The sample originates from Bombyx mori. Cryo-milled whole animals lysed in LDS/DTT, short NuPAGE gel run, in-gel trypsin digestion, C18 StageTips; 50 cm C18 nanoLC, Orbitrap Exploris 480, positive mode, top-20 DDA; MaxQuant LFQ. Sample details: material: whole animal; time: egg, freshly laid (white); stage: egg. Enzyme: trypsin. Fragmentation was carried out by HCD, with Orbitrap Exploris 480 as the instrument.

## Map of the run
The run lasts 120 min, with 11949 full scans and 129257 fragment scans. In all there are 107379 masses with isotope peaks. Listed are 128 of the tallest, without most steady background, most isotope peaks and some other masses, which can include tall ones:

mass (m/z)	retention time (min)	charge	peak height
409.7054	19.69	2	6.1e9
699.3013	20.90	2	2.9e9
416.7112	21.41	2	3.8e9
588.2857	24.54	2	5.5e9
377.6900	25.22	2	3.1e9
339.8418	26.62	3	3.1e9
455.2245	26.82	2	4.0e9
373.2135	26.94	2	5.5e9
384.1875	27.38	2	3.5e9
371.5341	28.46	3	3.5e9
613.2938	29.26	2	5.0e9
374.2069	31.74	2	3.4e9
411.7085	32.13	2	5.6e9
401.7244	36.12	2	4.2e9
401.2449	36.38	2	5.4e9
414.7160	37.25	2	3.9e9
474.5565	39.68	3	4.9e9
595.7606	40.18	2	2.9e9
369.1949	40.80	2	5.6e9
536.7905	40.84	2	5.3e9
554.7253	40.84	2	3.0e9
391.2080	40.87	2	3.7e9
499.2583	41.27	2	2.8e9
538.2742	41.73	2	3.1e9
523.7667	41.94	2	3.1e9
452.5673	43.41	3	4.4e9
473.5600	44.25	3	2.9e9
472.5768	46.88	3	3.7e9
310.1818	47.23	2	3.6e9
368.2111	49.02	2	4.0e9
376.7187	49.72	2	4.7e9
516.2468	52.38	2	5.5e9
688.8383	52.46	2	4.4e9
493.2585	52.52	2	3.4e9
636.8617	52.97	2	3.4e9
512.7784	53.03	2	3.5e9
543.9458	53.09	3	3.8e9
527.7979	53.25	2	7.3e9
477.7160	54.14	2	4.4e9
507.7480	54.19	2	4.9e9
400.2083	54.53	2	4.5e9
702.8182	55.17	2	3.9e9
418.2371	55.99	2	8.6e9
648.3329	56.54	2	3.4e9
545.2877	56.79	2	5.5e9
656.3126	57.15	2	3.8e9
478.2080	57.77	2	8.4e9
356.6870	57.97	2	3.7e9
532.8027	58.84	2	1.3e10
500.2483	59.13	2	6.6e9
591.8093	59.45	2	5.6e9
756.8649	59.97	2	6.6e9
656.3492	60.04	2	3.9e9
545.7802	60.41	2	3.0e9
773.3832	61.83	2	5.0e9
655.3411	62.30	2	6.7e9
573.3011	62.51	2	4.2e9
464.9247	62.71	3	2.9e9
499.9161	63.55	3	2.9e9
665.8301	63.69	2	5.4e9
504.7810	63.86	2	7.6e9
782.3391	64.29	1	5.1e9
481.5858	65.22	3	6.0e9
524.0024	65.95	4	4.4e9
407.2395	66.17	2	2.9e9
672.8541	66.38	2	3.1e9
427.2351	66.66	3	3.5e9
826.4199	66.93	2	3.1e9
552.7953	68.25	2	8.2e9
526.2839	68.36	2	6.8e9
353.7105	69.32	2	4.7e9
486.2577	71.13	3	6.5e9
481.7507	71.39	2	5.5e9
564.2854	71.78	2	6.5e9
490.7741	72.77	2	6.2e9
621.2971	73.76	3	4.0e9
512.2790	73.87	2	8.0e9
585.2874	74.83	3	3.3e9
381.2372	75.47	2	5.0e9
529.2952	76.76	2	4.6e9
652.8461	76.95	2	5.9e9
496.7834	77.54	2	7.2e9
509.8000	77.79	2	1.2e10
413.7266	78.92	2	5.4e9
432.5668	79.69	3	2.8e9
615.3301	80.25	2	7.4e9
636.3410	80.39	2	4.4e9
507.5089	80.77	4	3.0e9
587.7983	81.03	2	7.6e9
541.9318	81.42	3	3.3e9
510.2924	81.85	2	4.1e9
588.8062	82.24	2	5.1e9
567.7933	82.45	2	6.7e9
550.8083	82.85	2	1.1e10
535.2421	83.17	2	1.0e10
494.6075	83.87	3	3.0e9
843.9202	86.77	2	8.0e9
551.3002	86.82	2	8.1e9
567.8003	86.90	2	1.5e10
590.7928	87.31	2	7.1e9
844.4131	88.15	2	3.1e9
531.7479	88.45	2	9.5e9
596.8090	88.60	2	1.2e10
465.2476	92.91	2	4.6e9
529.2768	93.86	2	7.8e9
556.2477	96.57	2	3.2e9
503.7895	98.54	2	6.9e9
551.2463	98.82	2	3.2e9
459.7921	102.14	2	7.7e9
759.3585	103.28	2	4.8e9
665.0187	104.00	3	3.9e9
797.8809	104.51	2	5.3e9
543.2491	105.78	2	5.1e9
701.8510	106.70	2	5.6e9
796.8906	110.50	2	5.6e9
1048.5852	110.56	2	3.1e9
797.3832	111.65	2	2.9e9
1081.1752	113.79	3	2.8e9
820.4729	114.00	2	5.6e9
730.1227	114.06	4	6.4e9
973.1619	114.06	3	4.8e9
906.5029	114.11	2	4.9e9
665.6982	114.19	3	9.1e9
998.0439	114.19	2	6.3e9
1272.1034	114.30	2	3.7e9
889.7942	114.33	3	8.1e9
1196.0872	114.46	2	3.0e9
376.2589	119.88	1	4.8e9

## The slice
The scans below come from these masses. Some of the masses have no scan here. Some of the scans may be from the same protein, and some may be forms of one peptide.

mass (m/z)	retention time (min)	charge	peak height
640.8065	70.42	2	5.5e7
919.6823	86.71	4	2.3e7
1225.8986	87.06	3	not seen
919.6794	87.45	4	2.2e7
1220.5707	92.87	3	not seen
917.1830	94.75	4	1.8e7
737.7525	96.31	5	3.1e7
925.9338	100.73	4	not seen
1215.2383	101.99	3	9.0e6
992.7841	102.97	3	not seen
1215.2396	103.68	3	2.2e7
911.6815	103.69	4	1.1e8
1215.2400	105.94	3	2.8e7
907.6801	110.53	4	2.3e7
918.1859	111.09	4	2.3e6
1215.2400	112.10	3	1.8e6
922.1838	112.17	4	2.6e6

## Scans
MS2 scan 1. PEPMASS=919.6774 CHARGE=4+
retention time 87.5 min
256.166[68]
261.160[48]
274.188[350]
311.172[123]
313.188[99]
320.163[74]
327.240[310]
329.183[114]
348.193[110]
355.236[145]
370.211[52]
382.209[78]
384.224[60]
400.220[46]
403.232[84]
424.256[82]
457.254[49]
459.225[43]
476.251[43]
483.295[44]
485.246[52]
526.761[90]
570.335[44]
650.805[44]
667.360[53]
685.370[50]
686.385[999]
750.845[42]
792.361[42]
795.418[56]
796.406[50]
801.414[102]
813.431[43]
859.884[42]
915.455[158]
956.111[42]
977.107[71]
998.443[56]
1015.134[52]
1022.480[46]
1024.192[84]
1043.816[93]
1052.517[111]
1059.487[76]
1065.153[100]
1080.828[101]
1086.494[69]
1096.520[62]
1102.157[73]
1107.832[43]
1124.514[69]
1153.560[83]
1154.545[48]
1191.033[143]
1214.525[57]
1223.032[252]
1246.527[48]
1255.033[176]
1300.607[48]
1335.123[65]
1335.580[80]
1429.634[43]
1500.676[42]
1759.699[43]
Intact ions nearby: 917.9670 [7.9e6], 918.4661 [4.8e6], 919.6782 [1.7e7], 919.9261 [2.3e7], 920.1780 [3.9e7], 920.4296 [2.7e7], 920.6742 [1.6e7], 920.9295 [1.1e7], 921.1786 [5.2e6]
Explained peaks:
  686.385 y6+
  274.188 y2+
  327.240 a4+
  1223.032 y22-CH4SO++
  1255.033 y22++
  915.455 y8+
  355.236 b4+
  311.172 int(IQS-H2O)
  329.183 int(IQS)
  1052.517 y9+
  348.193 int(SIF)
  801.414 y7+
  1065.153 y28+++
  313.188 int(AIQ)
  526.761 y9++
  403.232 y3+
  1153.560 y10+
  256.166 int(AAI)
  384.224 int(AAIQ)
  998.443 y26+++
  261.160 int(IF)
  1300.607 y11+
  1246.527 y22-NH3++
  400.220 int(AIQS)
  570.335 b6+
  650.805 y11++
  483.295 b5+
  1429.634 y12+
  1107.832 y29+++
  476.251 int(QSIF)
  1500.676 y13+
  750.845 y13++
Candidate: VAAIQSIFISHPTGEMM[Dioxidation]QAMAEM[Oxidation]THNDPSVEVR (speculative, 15%) or VAAIQSIFISHPTGEM[Dioxidation]MQAMAEM[Oxidation]THNDPSVEVR (speculative, 15%) or VAAIQSIFISHPTGEMMQAM[Dioxidation]AEM[Oxidation]THNDPSVEVR (speculative, 10%)
Source protein: Vitellogenin (VG, Q27309), if the peptide is right

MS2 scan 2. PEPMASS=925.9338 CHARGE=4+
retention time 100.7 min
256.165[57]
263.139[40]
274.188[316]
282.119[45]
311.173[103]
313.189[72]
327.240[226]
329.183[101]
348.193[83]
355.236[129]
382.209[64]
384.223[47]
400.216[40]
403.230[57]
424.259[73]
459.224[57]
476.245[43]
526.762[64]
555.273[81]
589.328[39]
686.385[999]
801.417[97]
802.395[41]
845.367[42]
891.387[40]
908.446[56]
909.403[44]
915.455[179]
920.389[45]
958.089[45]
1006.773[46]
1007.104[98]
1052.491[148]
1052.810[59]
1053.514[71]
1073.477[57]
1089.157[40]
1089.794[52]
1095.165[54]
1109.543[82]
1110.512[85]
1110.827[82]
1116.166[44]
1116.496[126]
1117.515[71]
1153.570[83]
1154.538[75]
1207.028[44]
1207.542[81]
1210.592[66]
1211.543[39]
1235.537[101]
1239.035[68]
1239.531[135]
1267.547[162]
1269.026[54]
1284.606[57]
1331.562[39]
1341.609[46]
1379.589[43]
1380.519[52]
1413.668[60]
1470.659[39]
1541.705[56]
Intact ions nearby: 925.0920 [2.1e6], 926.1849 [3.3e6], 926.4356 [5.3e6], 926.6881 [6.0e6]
Explained peaks: nothing assigned
Candidate: no reliable match

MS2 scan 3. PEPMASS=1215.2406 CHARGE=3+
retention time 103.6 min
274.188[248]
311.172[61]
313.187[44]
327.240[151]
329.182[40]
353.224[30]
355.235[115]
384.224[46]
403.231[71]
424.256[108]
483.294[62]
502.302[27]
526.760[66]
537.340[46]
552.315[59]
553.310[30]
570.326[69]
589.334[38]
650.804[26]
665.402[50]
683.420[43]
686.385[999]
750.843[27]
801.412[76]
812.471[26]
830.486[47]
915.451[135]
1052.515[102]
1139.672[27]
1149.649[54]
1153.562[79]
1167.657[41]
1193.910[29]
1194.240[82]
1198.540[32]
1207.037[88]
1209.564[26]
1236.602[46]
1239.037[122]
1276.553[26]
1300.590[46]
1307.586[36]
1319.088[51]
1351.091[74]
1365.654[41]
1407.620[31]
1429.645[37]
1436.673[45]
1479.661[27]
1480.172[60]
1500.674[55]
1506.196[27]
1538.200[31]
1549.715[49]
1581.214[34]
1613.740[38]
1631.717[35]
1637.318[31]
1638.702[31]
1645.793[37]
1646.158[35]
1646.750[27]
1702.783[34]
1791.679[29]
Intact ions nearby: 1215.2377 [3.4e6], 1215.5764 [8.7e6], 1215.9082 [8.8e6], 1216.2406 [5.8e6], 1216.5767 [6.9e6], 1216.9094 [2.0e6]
Explained peaks:
  686.385 y6+
  274.188 y2+
  327.240 a4+
  915.451 y8+
  1239.037 y22++
  355.235 b4+
  1052.515 y9+
  1207.037 y22-CH4SO++
  1194.240 precursor-CH4SO+++ isotope
  1153.562 y10+
  801.412 y7+
  1351.091 y24++
  403.231 y3+
  570.326 b6+
  526.760 y9++
  483.294 b5+
  311.172 int(IQS-H2O)
  1480.172 b27++ isotope
  552.315 b6-H2O+
  1500.674 y13+
  1149.649 b11-H2O+
  1319.088 y24-CH4SO++
  665.402 b7-H2O+
  830.486 b8+
  384.224 int(AAIQ)
  1300.590 y11+
  1236.602 y11-CH4SO+
  1436.673 y13-CH4SO+
  313.187 int(AIQ)
  1167.657 b11+
  329.182 int(IQS)
  589.334 y5+
  1429.645 y12+
  1631.717 y14+
  1581.214 y28++
  1407.620 y25++
  1193.910 precursor-CH4SO+++
  750.843 y13++
  502.302 y4+
  1479.661 b27++
  812.471 b8-H2O+
  650.804 y11++
  1209.564 precursor-NH3+++
Candidate: VAAIQSIFISHPTGEMMQAMAEM[Oxidation]THNDPSVEVR (firm, 99%)
Source protein: Vitellogenin (VG, Q27309)

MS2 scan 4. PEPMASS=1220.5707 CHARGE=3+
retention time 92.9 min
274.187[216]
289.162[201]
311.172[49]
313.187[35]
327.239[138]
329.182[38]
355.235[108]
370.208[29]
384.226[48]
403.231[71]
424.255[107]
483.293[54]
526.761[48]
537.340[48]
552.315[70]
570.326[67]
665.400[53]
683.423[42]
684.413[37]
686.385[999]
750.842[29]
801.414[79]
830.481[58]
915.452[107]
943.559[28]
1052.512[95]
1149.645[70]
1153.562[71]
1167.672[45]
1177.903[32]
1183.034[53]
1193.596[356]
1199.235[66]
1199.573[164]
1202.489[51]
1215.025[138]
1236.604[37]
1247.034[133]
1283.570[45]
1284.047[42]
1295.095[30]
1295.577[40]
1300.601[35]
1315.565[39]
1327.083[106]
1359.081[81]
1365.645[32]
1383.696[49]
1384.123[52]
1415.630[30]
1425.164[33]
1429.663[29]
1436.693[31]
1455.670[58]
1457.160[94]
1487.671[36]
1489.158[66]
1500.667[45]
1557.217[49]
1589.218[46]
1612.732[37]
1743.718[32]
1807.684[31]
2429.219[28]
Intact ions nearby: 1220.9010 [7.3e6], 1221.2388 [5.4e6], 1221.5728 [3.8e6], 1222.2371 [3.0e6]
Explained peaks:
  686.385 y6+
  274.187 y2+
  1199.573 precursor-CH4SO+++ isotope
  327.239 a4+
  1247.034 y22++
  355.235 b4+
  915.452 y8+
  1327.083 y24-CH4SO++
  1052.512 y9+
  1457.160 y26-CH4SO++
  1359.081 y24++
  801.414 y7+
  403.231 y3+
  1153.562 y10+
  552.315 b6-H2O+
  1149.645 b11-H2O+
  570.326 b6+
  1199.235 precursor-CH4SO+++
  1489.158 y26++
  830.481 b8+
  483.293 b5+
  665.400 b7-H2O+
  311.172 int(IQS-H2O)
  1557.217 y28-CH4SO++
  526.761 y9++
  384.226 int(AAIQ)
  1589.218 y28++
  1283.570 y11-NH3+
  1500.667 y13+
  1315.565 y23++
  329.182 int(IQS)
  1236.604 y11-CH4SO+
  1487.671 b27++
  1300.601 y11+
  313.187 int(AIQ)
  1365.645 y12-CH4SO+
  1415.630 y25++
  750.842 y13++
  943.559 b9+
Candidate: VAAIQSIFISHPTGEMM[Oxidation]QAMAEM[Oxidation]THNDPSVEVR (tentative, 40%) or VAAIQSIFISHPTGEM[Oxidation]MQAMAEM[Oxidation]THNDPSVEVR (speculative, 35%) or VAAIQSIFISHPTGEMMQAM[Oxidation]AEM[Oxidation]THNDPSVEVR (speculative, 25%)
Source protein: Vitellogenin (VG, Q27309)

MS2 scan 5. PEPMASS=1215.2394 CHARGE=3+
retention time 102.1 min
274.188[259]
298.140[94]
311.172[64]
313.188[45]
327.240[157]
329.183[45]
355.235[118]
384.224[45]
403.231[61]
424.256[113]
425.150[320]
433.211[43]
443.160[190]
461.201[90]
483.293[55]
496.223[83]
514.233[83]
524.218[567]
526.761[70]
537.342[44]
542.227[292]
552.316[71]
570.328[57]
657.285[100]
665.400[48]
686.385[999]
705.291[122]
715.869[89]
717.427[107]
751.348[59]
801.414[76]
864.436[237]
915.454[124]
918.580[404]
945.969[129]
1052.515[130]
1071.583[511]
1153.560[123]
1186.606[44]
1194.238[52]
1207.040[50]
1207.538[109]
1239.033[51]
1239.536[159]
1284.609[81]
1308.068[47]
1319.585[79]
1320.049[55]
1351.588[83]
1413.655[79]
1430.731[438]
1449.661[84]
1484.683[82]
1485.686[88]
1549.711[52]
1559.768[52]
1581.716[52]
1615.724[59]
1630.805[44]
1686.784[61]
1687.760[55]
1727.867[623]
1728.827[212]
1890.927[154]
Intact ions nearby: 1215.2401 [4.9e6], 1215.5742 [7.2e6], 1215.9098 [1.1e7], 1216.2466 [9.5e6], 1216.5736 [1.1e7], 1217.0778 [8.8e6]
Same precursor as scan 3, but 2 min earlier. A modification may sit on another residue here, which would move the fragments between the two sites. Shared peaks include scan 3's y3+, y6+, y7+, y8+, y9+, y9++, y10+ and y22++.
Explained peaks:
  686.385 y6+
  274.188 y2+
  327.240 a4+
  1052.515 y9+
  915.454 y8+
  1153.560 y10+
  355.235 b4+
  1207.538 y22-CH4SO++ isotope
  1485.686 y13+ isotope
  1484.683 y13+
  1284.609 y11+
  1413.655 y12+
  801.414 y7+
  552.316 b6-H2O+
  526.761 y9++
  311.172 int(IQS-H2O)
  403.231 y3+
  1615.724 y14+
  570.328 b6+
  483.293 b5+
  1239.033 y22++
  1207.040 y22-CH4SO++
  665.400 b7-H2O+
  384.224 int(AAIQ)
  329.183 int(IQS)
  313.188 int(AIQ)
Candidate: VAAIQSIFISHPTGEM[Oxidation]MQAMAEMTHNDPSVEVR (tentative, 50%) or VAAIQSIFISHPTGEMM[Oxidation]QAMAEMTHNDPSVEVR (tentative, 45%)
Source protein: Vitellogenin (VG, Q27309)

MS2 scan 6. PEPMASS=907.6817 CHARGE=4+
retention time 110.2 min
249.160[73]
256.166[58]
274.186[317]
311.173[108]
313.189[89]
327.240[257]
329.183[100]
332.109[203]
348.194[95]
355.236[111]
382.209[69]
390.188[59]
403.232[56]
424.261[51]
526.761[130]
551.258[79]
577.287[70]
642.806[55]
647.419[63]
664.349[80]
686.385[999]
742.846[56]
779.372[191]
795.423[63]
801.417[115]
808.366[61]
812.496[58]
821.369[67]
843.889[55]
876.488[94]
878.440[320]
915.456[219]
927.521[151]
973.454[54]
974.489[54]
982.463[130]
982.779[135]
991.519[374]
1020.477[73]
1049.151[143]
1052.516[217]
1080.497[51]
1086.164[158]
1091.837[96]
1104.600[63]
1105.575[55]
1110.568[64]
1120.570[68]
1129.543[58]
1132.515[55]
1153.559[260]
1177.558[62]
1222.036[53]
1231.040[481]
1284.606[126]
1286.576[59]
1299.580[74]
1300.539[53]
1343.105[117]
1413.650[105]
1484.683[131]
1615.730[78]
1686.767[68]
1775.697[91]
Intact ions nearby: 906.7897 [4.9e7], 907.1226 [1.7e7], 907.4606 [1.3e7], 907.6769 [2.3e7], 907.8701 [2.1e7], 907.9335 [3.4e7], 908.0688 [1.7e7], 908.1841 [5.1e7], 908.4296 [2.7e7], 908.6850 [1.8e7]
Against scan 3, the neutral mass is about 16.00 Da lighter. The peaks in common include that scan's y2+, y3+, y6+, y7+, y8+, y9+, y9++ and y10+. Moved by the same mass, divided by the ion's charge: that scan's y11+ to 1284.606, y11++ to 642.806, y12+ to 1413.650, y13+ to 1484.683, y13++ to 742.846.
Explained peaks:
  686.385 y6+
  1231.040 y22++
  274.186 y2+
  1153.559 y10+
  327.240 a4+
  915.456 y8+
  1052.516 y9+
  1049.151 y28+++
  1484.683 y13+
  526.761 y9++
  1284.606 y11+
  801.417 y7+
  355.236 b4+
  311.173 int(IQS-H2O)
  1413.650 y12+
  329.183 int(IQS)
  1091.837 y29+++
  348.194 int(SIF)
  313.189 int(AIQ)
  1615.730 y14+
  1299.580 y23++
  577.287 y10++
  1686.767 y15+
  808.366 y14++
  256.166 int(AAI)
  403.232 y3+
  742.846 y13++
  843.889 y15++
  642.806 y11++
  1222.036 y22-H2O++
Candidate: VAAIQSIFISHPTGEMMQAMAEMTHNDPSVEVR (firm, 99%)
Source protein: Vitellogenin (VG, Q27309)

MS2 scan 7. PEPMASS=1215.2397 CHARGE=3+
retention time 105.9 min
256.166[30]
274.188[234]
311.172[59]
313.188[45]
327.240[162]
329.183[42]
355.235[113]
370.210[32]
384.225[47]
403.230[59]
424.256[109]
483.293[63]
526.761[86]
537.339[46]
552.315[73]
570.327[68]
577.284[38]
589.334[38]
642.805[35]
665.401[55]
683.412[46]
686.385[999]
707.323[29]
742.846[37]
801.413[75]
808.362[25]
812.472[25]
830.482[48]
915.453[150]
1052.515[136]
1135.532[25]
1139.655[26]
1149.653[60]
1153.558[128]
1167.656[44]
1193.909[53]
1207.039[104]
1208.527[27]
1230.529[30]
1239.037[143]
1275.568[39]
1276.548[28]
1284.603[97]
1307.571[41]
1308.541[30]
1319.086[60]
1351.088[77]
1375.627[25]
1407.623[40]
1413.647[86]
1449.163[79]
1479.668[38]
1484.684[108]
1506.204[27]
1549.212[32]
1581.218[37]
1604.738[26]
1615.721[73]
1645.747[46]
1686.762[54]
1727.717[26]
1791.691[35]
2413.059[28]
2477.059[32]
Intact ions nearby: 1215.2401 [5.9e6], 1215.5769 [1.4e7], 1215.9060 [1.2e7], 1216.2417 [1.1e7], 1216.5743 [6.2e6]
Same precursor as scan 3, but 2 min later. A modification may sit on another residue here, which would move the fragments between the two sites. The peaks in common include that scan's y8+, y9+, y9++, y10+, y22++, y24++, y25++ and y28++.
Explained peaks:
  686.385 y6+
  274.188 y2+
  327.240 a4+
  915.453 y8+
  1239.037 y22++
  1052.515 y9+
  1153.558 y10+
  355.235 b4+
  1484.684 y13+
  1207.039 y22-CH4SO++
  1284.603 y11+
  1413.647 y12+
  526.761 y9++
  1351.088 y24++
  801.413 y7+
  1615.721 y14+
  552.315 b6-H2O+
  570.327 b6+
  483.293 b5+
  1149.653 b11-H2O+
  1319.086 y24-CH4SO++
  403.230 y3+
  311.172 int(IQS-H2O)
  665.401 b7-H2O+
  1686.762 y15+
  1193.909 precursor-CH4SO+++
  830.482 b8+
  384.225 int(AAIQ)
  683.412 b7+
  313.188 int(AIQ)
  1167.656 b11+
  329.183 int(IQS)
  1307.571 y23++
  1407.623 y25++
  1275.568 y23-CH4SO++
  589.334 y5+
  577.284 y10++
  1479.668 b27++
  742.846 y13++
  1581.218 y28++
  642.805 y11++
  2477.059 y22+
  1549.212 y28-CH4SO++
  1230.529 y22-NH3++
  256.166 int(AAI)
  707.323 y12++
  2413.059 y22-CH4SO+
  1139.655 a11+
  1375.627 y25-CH4SO++
  812.472 b8-H2O+
  808.362 y14++
Candidate: VAAIQSIFISHPTGEM[Oxidation]MQAMAEMTHNDPSVEVR (tentative, 55%) or VAAIQSIFISHPTGEMM[Oxidation]QAMAEMTHNDPSVEVR (tentative, 45%)
Source protein: Vitellogenin (VG, Q27309)

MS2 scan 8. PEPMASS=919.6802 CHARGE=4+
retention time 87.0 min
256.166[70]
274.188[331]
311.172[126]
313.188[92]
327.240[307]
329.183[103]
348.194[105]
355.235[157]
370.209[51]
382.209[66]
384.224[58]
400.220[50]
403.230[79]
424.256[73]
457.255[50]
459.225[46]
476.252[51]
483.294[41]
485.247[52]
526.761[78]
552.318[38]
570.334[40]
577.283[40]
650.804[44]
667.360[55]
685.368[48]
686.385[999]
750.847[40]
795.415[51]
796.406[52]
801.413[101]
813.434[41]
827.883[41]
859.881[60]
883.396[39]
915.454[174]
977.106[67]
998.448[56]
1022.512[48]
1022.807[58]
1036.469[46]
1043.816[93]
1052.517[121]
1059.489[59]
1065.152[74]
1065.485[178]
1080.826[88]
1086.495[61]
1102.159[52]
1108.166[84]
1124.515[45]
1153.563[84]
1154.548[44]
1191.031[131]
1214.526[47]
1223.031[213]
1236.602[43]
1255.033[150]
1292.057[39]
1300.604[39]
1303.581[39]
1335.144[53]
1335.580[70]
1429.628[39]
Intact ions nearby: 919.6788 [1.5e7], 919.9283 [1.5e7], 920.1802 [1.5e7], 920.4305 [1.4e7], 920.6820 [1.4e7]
Explained peaks:
  686.385 y6+
  274.188 y2+
  327.240 a4+
  1223.031 y22-CH4SO++
  1065.485 y28+++ isotope
  915.454 y8+
  355.235 b4+
  1255.033 y22++
  311.172 int(IQS-H2O)
  1052.517 y9+
  348.194 int(SIF)
  329.183 int(IQS)
  801.413 y7+
  313.188 int(AIQ)
  1153.563 y10+
  403.230 y3+
  526.761 y9++
  1065.152 y28+++
  256.166 int(AAI)
  384.224 int(AAIQ)
  998.448 y26+++
  476.252 int(QSIF)
  400.220 int(AIQS)
  650.804 y11++
  1236.602 y11-CH4SO+
  483.294 b5+
  570.334 b6+
  750.847 y13++
  577.283 y10++
  1429.628 y12+
  1303.581 b24-H2O++
  1300.604 y11+
  552.318 b6-H2O+
Candidate: VAAIQSIFISHPTGEMM[Dioxidation]QAMAEM[Oxidation]THNDPSVEVR (speculative, 15%) or VAAIQSIFISHPTGEMMQAM[Dioxidation]AEM[Oxidation]THNDPSVEVR (speculative, 10%) or VAAIQSIFISHPTGEM[Dioxidation]MQAMAEM[Oxidation]THNDPSVEVR (speculative, 10%)
Source protein: Vitellogenin (VG, Q27309), if the peptide is right

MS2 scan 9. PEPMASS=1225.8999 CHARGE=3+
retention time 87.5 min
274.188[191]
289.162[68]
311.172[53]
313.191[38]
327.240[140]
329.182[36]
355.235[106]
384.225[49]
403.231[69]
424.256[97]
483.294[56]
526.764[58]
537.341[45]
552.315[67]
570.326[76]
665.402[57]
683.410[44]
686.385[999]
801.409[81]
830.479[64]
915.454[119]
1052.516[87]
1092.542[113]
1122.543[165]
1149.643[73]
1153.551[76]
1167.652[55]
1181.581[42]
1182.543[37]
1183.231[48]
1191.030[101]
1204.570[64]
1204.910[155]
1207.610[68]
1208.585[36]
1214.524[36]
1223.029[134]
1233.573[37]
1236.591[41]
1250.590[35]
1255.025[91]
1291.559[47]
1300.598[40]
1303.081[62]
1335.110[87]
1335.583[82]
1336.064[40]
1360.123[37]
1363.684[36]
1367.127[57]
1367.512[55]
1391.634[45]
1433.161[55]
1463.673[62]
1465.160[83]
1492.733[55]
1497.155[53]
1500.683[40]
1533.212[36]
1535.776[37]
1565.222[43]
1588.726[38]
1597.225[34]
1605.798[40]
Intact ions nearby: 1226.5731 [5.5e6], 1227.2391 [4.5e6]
Explained peaks:
  686.385 y6+
  274.188 y2+
  1204.910 precursor-CH4SO+++ isotope
  327.240 a4+
  1223.029 y22-CH4SO++
  915.454 y8+
  355.235 b4+
  1255.025 y22++
  1052.516 y9+
  1465.160 y26-CH4SO++
  801.409 y7+
  570.326 b6+
  1149.643 b11-H2O+
  403.231 y3+
  552.315 b6-H2O+
  830.479 b8+
  1204.570 precursor-CH4SO+++
  526.764 y9++
  665.402 b7-H2O+
  483.294 b5+
  1167.652 b11+
  1497.155 y26++
  311.172 int(IQS-H2O)
  384.225 int(AAIQ)
  683.410 b7+
  1500.683 y13+
  1300.598 y11+
  313.191 int(AIQ)
  329.182 int(IQS)
Candidate: VAAIQSIFISHPTGEMMQAM[Dioxidation]AEM[Oxidation]THNDPSVEVR (speculative, 15%) or VAAIQSIFISHPTGEMM[Dioxidation]QAMAEM[Oxidation]THNDPSVEVR (speculative, 10%) or VAAIQSIFISHPTGEM[Dioxidation]MQAMAEM[Oxidation]THNDPSVEVR (speculative, 10%)
Source protein: Vitellogenin (VG, Q27309), if the peptide is right

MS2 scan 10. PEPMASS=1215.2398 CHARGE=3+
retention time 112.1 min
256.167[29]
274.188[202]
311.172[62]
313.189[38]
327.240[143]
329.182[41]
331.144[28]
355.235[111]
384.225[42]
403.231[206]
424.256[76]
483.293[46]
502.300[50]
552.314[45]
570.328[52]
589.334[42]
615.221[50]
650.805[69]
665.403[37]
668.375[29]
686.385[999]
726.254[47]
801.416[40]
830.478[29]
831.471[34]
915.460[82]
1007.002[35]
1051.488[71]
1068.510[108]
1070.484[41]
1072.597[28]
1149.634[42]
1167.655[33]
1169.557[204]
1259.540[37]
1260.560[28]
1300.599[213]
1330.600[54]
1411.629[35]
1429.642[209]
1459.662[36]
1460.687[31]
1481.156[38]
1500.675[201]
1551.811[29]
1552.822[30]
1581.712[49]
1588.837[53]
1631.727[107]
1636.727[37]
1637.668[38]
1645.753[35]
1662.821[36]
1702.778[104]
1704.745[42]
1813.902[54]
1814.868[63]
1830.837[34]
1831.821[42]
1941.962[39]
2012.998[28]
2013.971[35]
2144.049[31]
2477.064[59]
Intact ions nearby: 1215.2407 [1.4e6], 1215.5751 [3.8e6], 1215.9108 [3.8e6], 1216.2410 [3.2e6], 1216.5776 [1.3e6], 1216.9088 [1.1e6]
The same precursor as scan 3, but 8 min later. A modification may sit on another residue here, which would move the fragments between the two sites. The peaks in common include scan 3's y6+, y7+, y8+, y11+, y11++, y12+, y13+ and y14+.
Explained peaks:
  686.385 y6+
  1300.599 y11+
  1429.642 y12+
  403.231 y3+
  1169.557 y10+
  274.188 y2+
  1500.675 y13+
  327.240 a4+
  355.235 b4+
  1068.510 y9+
  1631.727 y14+
  915.460 y8+
  1051.488 y9-NH3+
  650.805 y11++
  311.172 int(IQS-H2O)
  2477.064 y22+
  1813.902 b17+
  570.328 b6+
  502.300 y4+
  483.293 b5+
  552.314 b6-H2O+
  589.334 y5+
  384.225 int(AAIQ)
  1149.634 b11-H2O+
  329.182 int(IQS)
  801.416 y7+
  1941.962 b18+
  313.189 int(AIQ)
  1481.156 y26++
  665.403 b7-H2O+
  1636.727 y29-NH3++
  1411.629 y12-H2O+
  1007.002 b19++
  1830.837 y16+
  1167.655 b11+
  2144.049 b20+
  1552.822 b15+ isotope
  830.478 b8+
  256.167 int(AAI)
  1551.811 b15+
  668.375 y6-H2O+
  2012.998 b19+
  331.144 int(MQA)
Candidate: VAAIQSIFISHPTGEMMQAMAEMTH[Oxidation]NDPSVEVR (good, 90%) or VAAIQSIFISHPTGEMMQAMAEM[Oxidation]THNDPSVEVR (speculative, 10%)
Source protein: Vitellogenin (VG, Q27309)

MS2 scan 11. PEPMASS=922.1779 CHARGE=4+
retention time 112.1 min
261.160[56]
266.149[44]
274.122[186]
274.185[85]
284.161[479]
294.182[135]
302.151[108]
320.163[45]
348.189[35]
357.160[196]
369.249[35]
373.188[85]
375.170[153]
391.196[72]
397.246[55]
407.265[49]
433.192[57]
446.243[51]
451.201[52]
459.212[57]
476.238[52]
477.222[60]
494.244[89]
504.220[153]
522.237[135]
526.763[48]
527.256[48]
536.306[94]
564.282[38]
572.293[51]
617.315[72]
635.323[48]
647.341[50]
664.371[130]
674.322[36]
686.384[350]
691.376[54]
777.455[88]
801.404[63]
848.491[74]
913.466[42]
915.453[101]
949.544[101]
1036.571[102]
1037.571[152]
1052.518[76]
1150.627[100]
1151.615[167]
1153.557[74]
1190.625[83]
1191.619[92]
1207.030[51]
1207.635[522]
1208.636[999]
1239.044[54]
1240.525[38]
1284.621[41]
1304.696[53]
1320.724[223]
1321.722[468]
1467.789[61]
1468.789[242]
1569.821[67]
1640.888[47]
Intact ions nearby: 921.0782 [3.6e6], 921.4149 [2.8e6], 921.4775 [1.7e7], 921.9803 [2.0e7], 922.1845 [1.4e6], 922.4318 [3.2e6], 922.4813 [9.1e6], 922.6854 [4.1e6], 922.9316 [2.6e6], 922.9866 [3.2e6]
Explained peaks:
  284.161 b3+
  686.384 y6+
  915.453 y8+
  274.185 y2+
  1052.518 y9+
  1153.557 y10+
  801.404 y7+
  397.246 b4+
  1239.044 y22++
  1207.030 y22-CH4SO++
  572.293 y5-NH3+
  526.763 y9++
  266.149 b3-H2O+
  1284.621 y11+
  369.249 a4+
Candidate: [Acetyl]-VAAIQSIFISHPTGEMMQAM[Oxidation]AEMTHNDPSVEVR (speculative, 20%) or [Acetyl]-VAAIQSIFISHPTGEMM[Oxidation]QAMAEMTHNDPSVEVR (speculative, 10%) or [Acetyl]-VAAIQSIFISHPTGEM[Oxidation]MQAMAEMTHNDPSVEVR (speculative, 10%)
Source protein: Vitellogenin (VG, Q27309), if the peptide is right

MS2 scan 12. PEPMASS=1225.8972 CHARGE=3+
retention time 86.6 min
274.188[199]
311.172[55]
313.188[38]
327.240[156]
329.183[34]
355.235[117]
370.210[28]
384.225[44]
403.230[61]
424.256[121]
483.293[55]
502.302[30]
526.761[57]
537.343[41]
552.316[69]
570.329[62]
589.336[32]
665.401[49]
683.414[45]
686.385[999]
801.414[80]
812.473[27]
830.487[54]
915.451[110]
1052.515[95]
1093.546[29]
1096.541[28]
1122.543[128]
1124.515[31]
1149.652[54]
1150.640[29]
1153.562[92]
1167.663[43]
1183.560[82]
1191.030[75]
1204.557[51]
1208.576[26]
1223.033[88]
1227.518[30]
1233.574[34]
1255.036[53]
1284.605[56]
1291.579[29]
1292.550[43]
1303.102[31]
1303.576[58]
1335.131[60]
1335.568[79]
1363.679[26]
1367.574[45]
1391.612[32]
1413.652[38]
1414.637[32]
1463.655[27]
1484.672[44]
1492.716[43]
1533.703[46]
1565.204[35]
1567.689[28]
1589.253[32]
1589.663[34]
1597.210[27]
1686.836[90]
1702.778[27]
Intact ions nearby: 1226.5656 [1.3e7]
Explained peaks:
  686.385 y6+
  274.188 y2+
  327.240 a4+
  355.235 b4+
  915.451 y8+
  1052.515 y9+
  1153.562 y10+
  1223.033 y22-CH4SO++
  801.414 y7+
  552.316 b6-H2O+
  570.329 b6+
  403.230 y3+
  1303.576 b24-H2O++
  526.761 y9++
  1284.605 y11+
  483.293 b5+
  311.172 int(IQS-H2O)
  830.487 b8+
  1149.652 b11-H2O+
  1255.036 y22++
  665.401 b7-H2O+
  683.414 b7+
  384.225 int(AAIQ)
  1484.672 y13+
  1167.663 b11+
  313.188 int(AIQ)
  1413.652 y12+
  1565.204 y28-CH4SO++
  329.183 int(IQS)
  589.336 y5+
  502.302 y4+
  1150.640 b11-NH3+
  1597.210 y28++
  1702.778 y15+
  812.473 b8-H2O+
Candidate: VAAIQSIFISHPTGEM[Dioxidation]MQAM[Oxidation]AEMTHNDPSVEVR (speculative, 35%) or VAAIQSIFISHPTGEMM[Dioxidation]QAM[Oxidation]AEMTHNDPSVEVR (speculative, 35%) or VAAIQSIFISHPTGEM[Dioxidation]M[Oxidation]QAMAEMTHNDPSVEVR (speculative, 15%)
Source protein: Vitellogenin (VG, Q27309)

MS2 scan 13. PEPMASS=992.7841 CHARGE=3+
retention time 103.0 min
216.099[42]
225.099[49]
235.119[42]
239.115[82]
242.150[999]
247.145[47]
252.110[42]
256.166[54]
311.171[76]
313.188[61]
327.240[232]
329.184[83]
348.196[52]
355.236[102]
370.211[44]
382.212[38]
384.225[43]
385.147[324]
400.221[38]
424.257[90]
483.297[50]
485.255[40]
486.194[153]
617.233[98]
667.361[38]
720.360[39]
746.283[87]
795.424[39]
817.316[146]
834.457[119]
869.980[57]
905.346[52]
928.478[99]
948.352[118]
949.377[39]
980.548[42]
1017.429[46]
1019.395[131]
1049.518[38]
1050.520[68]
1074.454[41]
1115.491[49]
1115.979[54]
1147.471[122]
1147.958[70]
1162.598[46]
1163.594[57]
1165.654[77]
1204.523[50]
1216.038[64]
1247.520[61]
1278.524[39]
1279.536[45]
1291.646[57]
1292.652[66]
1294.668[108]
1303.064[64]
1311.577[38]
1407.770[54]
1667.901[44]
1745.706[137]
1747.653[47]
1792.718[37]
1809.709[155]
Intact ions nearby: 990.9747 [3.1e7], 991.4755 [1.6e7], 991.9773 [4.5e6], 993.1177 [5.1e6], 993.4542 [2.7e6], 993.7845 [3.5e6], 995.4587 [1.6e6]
Relative to scan 10, this peptide measures about 667.37 Da lighter. Shared peaks include that scan's b4+ and b5+. Shifted by that mass: that scan's y22+ to 1809.709 (y16+ here).
Explained peaks:
  242.150 b3+
  385.147 y3+
  327.240 a4+
  1809.709 y16+
  486.194 y4+
  817.316 y7+
  1745.706 y16-CH4SO+
  1019.395 y9+
  1147.471 y10+
  948.352 y8+
  355.236 b4+
  617.233 y5+
  746.283 y6+
  329.184 int(IQS)
  239.115 int(TH)
  311.171 int(IQS-H2O)
  1303.064 y23-NH3++
  313.188 int(AIQ)
  1247.520 y22++
  256.166 int(AAI)
  905.346 y16++
  483.297 b5+
  225.099 int(SH)
  384.225 int(AAIQ)
  235.119 int(HP)
  216.099 int(QS)
  252.110 int(HN)
  485.255 int(FISH)
  1311.577 y23++
  400.221 int(AIQS)
Candidate: VAAIQSIFISHPTGEM[Oxidation]MQAMAEMTHND (tentative, 55%) or VAAIQSIFISHPTGEMM[Oxidation]QAMAEMTHND (speculative, 35%)
Source protein: Vitellogenin (VG, Q27309)

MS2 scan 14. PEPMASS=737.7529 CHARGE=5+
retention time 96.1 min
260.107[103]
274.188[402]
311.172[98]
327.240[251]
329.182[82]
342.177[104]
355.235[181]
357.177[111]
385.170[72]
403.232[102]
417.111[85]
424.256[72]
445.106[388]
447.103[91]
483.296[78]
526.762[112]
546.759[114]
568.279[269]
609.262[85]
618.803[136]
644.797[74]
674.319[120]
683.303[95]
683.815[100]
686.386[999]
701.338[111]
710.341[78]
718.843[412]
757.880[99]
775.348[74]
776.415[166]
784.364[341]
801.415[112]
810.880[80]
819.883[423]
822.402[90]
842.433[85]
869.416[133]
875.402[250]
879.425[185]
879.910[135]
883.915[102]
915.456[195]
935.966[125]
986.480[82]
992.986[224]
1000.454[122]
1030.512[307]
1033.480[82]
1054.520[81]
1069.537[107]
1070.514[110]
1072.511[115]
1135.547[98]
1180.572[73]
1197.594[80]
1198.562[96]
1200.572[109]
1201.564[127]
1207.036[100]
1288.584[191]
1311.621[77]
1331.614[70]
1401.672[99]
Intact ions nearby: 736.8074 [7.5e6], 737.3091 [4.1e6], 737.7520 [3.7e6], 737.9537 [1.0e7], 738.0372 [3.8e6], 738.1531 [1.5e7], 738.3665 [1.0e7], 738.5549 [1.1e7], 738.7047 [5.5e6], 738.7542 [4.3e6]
Explained peaks:
  686.386 y6+
  274.188 y2+
  568.279 y10-H2O++
  327.240 a4+
  915.456 y8+
  355.235 b4+
  776.415 b15++
  935.966 b17++
  1000.454 b27+++
  801.415 y7+
  526.762 y9++
  403.232 y3+
  311.172 int(IQS-H2O)
  1135.547 y10-H2O+
  329.182 int(IQS)
  483.296 b5+
Candidate: VAAIQSIFISHPTGEMM[Carbamidomethyl]QAMAEMTHNDPSVEVR (speculative, 15%) or VAAIQSIFISHPTGEM[Carbamidomethyl]MQAMAEMTHNDPSVEVR (speculative, 10%) or VAAIQSIFISHPTGEMMQAMAEM[Carbamidomethyl]THNDPSVEVR (speculative, 5%)
Source protein: Vitellogenin (VG, Q27309), if the peptide is right

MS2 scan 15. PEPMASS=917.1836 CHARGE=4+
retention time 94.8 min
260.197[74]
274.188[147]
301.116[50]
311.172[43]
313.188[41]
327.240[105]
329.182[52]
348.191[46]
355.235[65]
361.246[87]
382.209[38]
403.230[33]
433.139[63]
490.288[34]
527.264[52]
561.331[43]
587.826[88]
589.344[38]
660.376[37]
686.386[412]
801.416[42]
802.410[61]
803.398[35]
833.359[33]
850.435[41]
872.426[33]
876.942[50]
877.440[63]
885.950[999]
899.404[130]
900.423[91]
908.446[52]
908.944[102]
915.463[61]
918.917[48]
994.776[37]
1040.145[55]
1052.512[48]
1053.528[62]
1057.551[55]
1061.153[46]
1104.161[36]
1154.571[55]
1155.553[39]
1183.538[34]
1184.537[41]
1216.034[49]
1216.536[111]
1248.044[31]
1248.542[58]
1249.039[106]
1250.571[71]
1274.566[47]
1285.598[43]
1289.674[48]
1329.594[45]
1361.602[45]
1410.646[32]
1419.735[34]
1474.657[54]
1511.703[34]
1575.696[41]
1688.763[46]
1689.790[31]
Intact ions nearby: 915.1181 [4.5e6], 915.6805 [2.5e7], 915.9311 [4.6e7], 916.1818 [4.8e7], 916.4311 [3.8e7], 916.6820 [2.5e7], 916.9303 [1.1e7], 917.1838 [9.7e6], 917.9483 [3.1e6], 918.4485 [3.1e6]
Explained peaks:
  686.386 y6+
  274.188 y2+
  1249.039 b23-NH3++ isotope
  327.240 a4+
  355.235 b4+
  915.463 y8+
  1248.542 b23-NH3++
  1052.512 y9+
  918.917 y16++
  801.416 y7+
  403.230 y3+
Candidate: VAAIQSIFISHPTGEMM[Oxidation]QAMAEMTHNDPSVEVR + a sodium ion in place of a proton (+21.982 Da) (site open) (speculative, 10%) or VAAIQSIFISHPTGEM[Oxidation]MQAMAEMTHNDPSVEVR with a sodium ion in place of a proton (+21.982 Da); the site is not settled (speculative, 10%) or VAAIQSIFISHPTGEMMQAMAEM[Oxidation]THNDPSVEVR and a sodium ion in place of a proton (+21.982 Da), position not fixed by the fragments (speculative, 10%) or VAAIQSIFISHPTGEMMQAM[Oxidation]AEMTHNDPSVEVR plus a sodium ion in place of a proton (+21.982 Da), site not determined (speculative, 5%)
Source protein: Vitellogenin (VG, Q27309), if the peptide is right

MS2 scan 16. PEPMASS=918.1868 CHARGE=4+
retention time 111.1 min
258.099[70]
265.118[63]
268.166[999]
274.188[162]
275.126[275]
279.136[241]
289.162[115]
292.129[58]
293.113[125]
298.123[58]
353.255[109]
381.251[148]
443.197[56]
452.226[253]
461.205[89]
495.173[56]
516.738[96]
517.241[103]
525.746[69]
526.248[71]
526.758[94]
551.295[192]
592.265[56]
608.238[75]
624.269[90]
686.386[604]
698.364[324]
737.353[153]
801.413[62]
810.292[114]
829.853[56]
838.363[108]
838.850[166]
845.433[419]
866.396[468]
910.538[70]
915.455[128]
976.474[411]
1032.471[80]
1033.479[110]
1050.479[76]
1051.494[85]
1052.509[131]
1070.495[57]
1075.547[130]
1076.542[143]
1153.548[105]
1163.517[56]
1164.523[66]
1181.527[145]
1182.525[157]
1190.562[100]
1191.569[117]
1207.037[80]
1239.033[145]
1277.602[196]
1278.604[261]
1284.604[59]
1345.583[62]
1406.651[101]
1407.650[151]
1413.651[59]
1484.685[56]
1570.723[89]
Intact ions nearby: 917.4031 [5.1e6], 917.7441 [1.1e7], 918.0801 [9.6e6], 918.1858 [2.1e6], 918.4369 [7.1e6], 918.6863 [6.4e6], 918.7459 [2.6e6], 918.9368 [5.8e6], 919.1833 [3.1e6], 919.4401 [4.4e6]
Explained peaks:
  268.166 b3+
  686.386 y6+
  274.188 y2+
  381.251 b4+
  1239.033 y22++
  1052.509 y9+
  915.455 y8+
  353.255 a4+
  526.758 y9++
  1207.037 y22-CH4SO++
  801.413 y7+
  1284.604 y11+
  1413.651 y12+
  1484.685 y13+
Candidate: [Delta:H(2)C(2)]-VAAIQSIFISHPTGEMMQAM[Oxidation]AEMTHNDPSVEVR (speculative, 15%) or [Delta:H(2)C(2)]-VAAIQSIFISHPTGEMM[Oxidation]QAMAEMTHNDPSVEVR (speculative, 10%) or [Delta:H(2)C(2)]-VAAIQSIFISHPTGEM[Oxidation]MQAMAEMTHNDPSVEVR (speculative, 10%)
Source protein: Vitellogenin (VG, Q27309), if the peptide is right

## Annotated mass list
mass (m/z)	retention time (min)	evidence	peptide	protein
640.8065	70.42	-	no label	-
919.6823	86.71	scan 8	VAAIQSIFISHPTGEMM[Dioxidation]QAMAEM[Oxidation]THNDPSVEVR (only a guess)	VG, if the peptide is right
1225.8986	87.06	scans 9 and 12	VAAIQSIFISHPTGEM[Dioxidation]MQAM[Oxidation]AEMTHNDPSVEVR (site uncertain)	VG
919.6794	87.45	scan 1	VAAIQSIFISHPTGEMM[Dioxidation]QAMAEM[Oxidation]THNDPSVEVR (only a guess)	VG, if the peptide is right
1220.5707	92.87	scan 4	VAAIQSIFISHPTGEMM[Oxidation]QAMAEM[Oxidation]THNDPSVEVR (site uncertain)	VG
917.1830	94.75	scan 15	VAAIQSIFISHPTGEMM[Oxidation]QAMAEMTHNDPSVEVR with a sodium ion in place of a proton (+21.982 Da); the site is not settled (only a guess)	VG, if the peptide is right
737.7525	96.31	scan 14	VAAIQSIFISHPTGEMM[Carbamidomethyl]QAMAEMTHNDPSVEVR (only a guess)	VG, if the peptide is right
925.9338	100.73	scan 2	no label	-
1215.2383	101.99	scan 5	VAAIQSIFISHPTGEM[Oxidation]MQAMAEMTHNDPSVEVR (site uncertain)	VG
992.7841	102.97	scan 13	VAAIQSIFISHPTGEM[Oxidation]MQAMAEMTHND (site uncertain)	VG
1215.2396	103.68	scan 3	VAAIQSIFISHPTGEMMQAMAEM[Oxidation]THNDPSVEVR	VG
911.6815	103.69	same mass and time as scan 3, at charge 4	VAAIQSIFISHPTGEMMQAMAEM[Oxidation]THNDPSVEVR	VG
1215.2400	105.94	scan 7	VAAIQSIFISHPTGEM[Oxidation]MQAMAEMTHNDPSVEVR (site uncertain)	VG
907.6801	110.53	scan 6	VAAIQSIFISHPTGEMMQAMAEMTHNDPSVEVR	VG
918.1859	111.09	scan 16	[Delta:H(2)C(2)]-VAAIQSIFISHPTGEMMQAM[Oxidation]AEMTHNDPSVEVR (only a guess)	VG, if the peptide is right
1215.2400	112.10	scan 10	VAAIQSIFISHPTGEMMQAMAEMTH[Oxidation]NDPSVEVR (site uncertain)	VG
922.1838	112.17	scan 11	[Acetyl]-VAAIQSIFISHPTGEMMQAM[Oxidation]AEMTHNDPSVEVR (only a guess)	VG, if the peptide is right

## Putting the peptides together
- Scans 3, 4, 5, 6, 7, 10, 12 and 13: 2 peptides of Vitellogenin (VG, Q27309). These scans cover residues 705-737 of its 1782 residues. Scans 1, 8, 9, 11, 14, 15 and 16 may belong here too.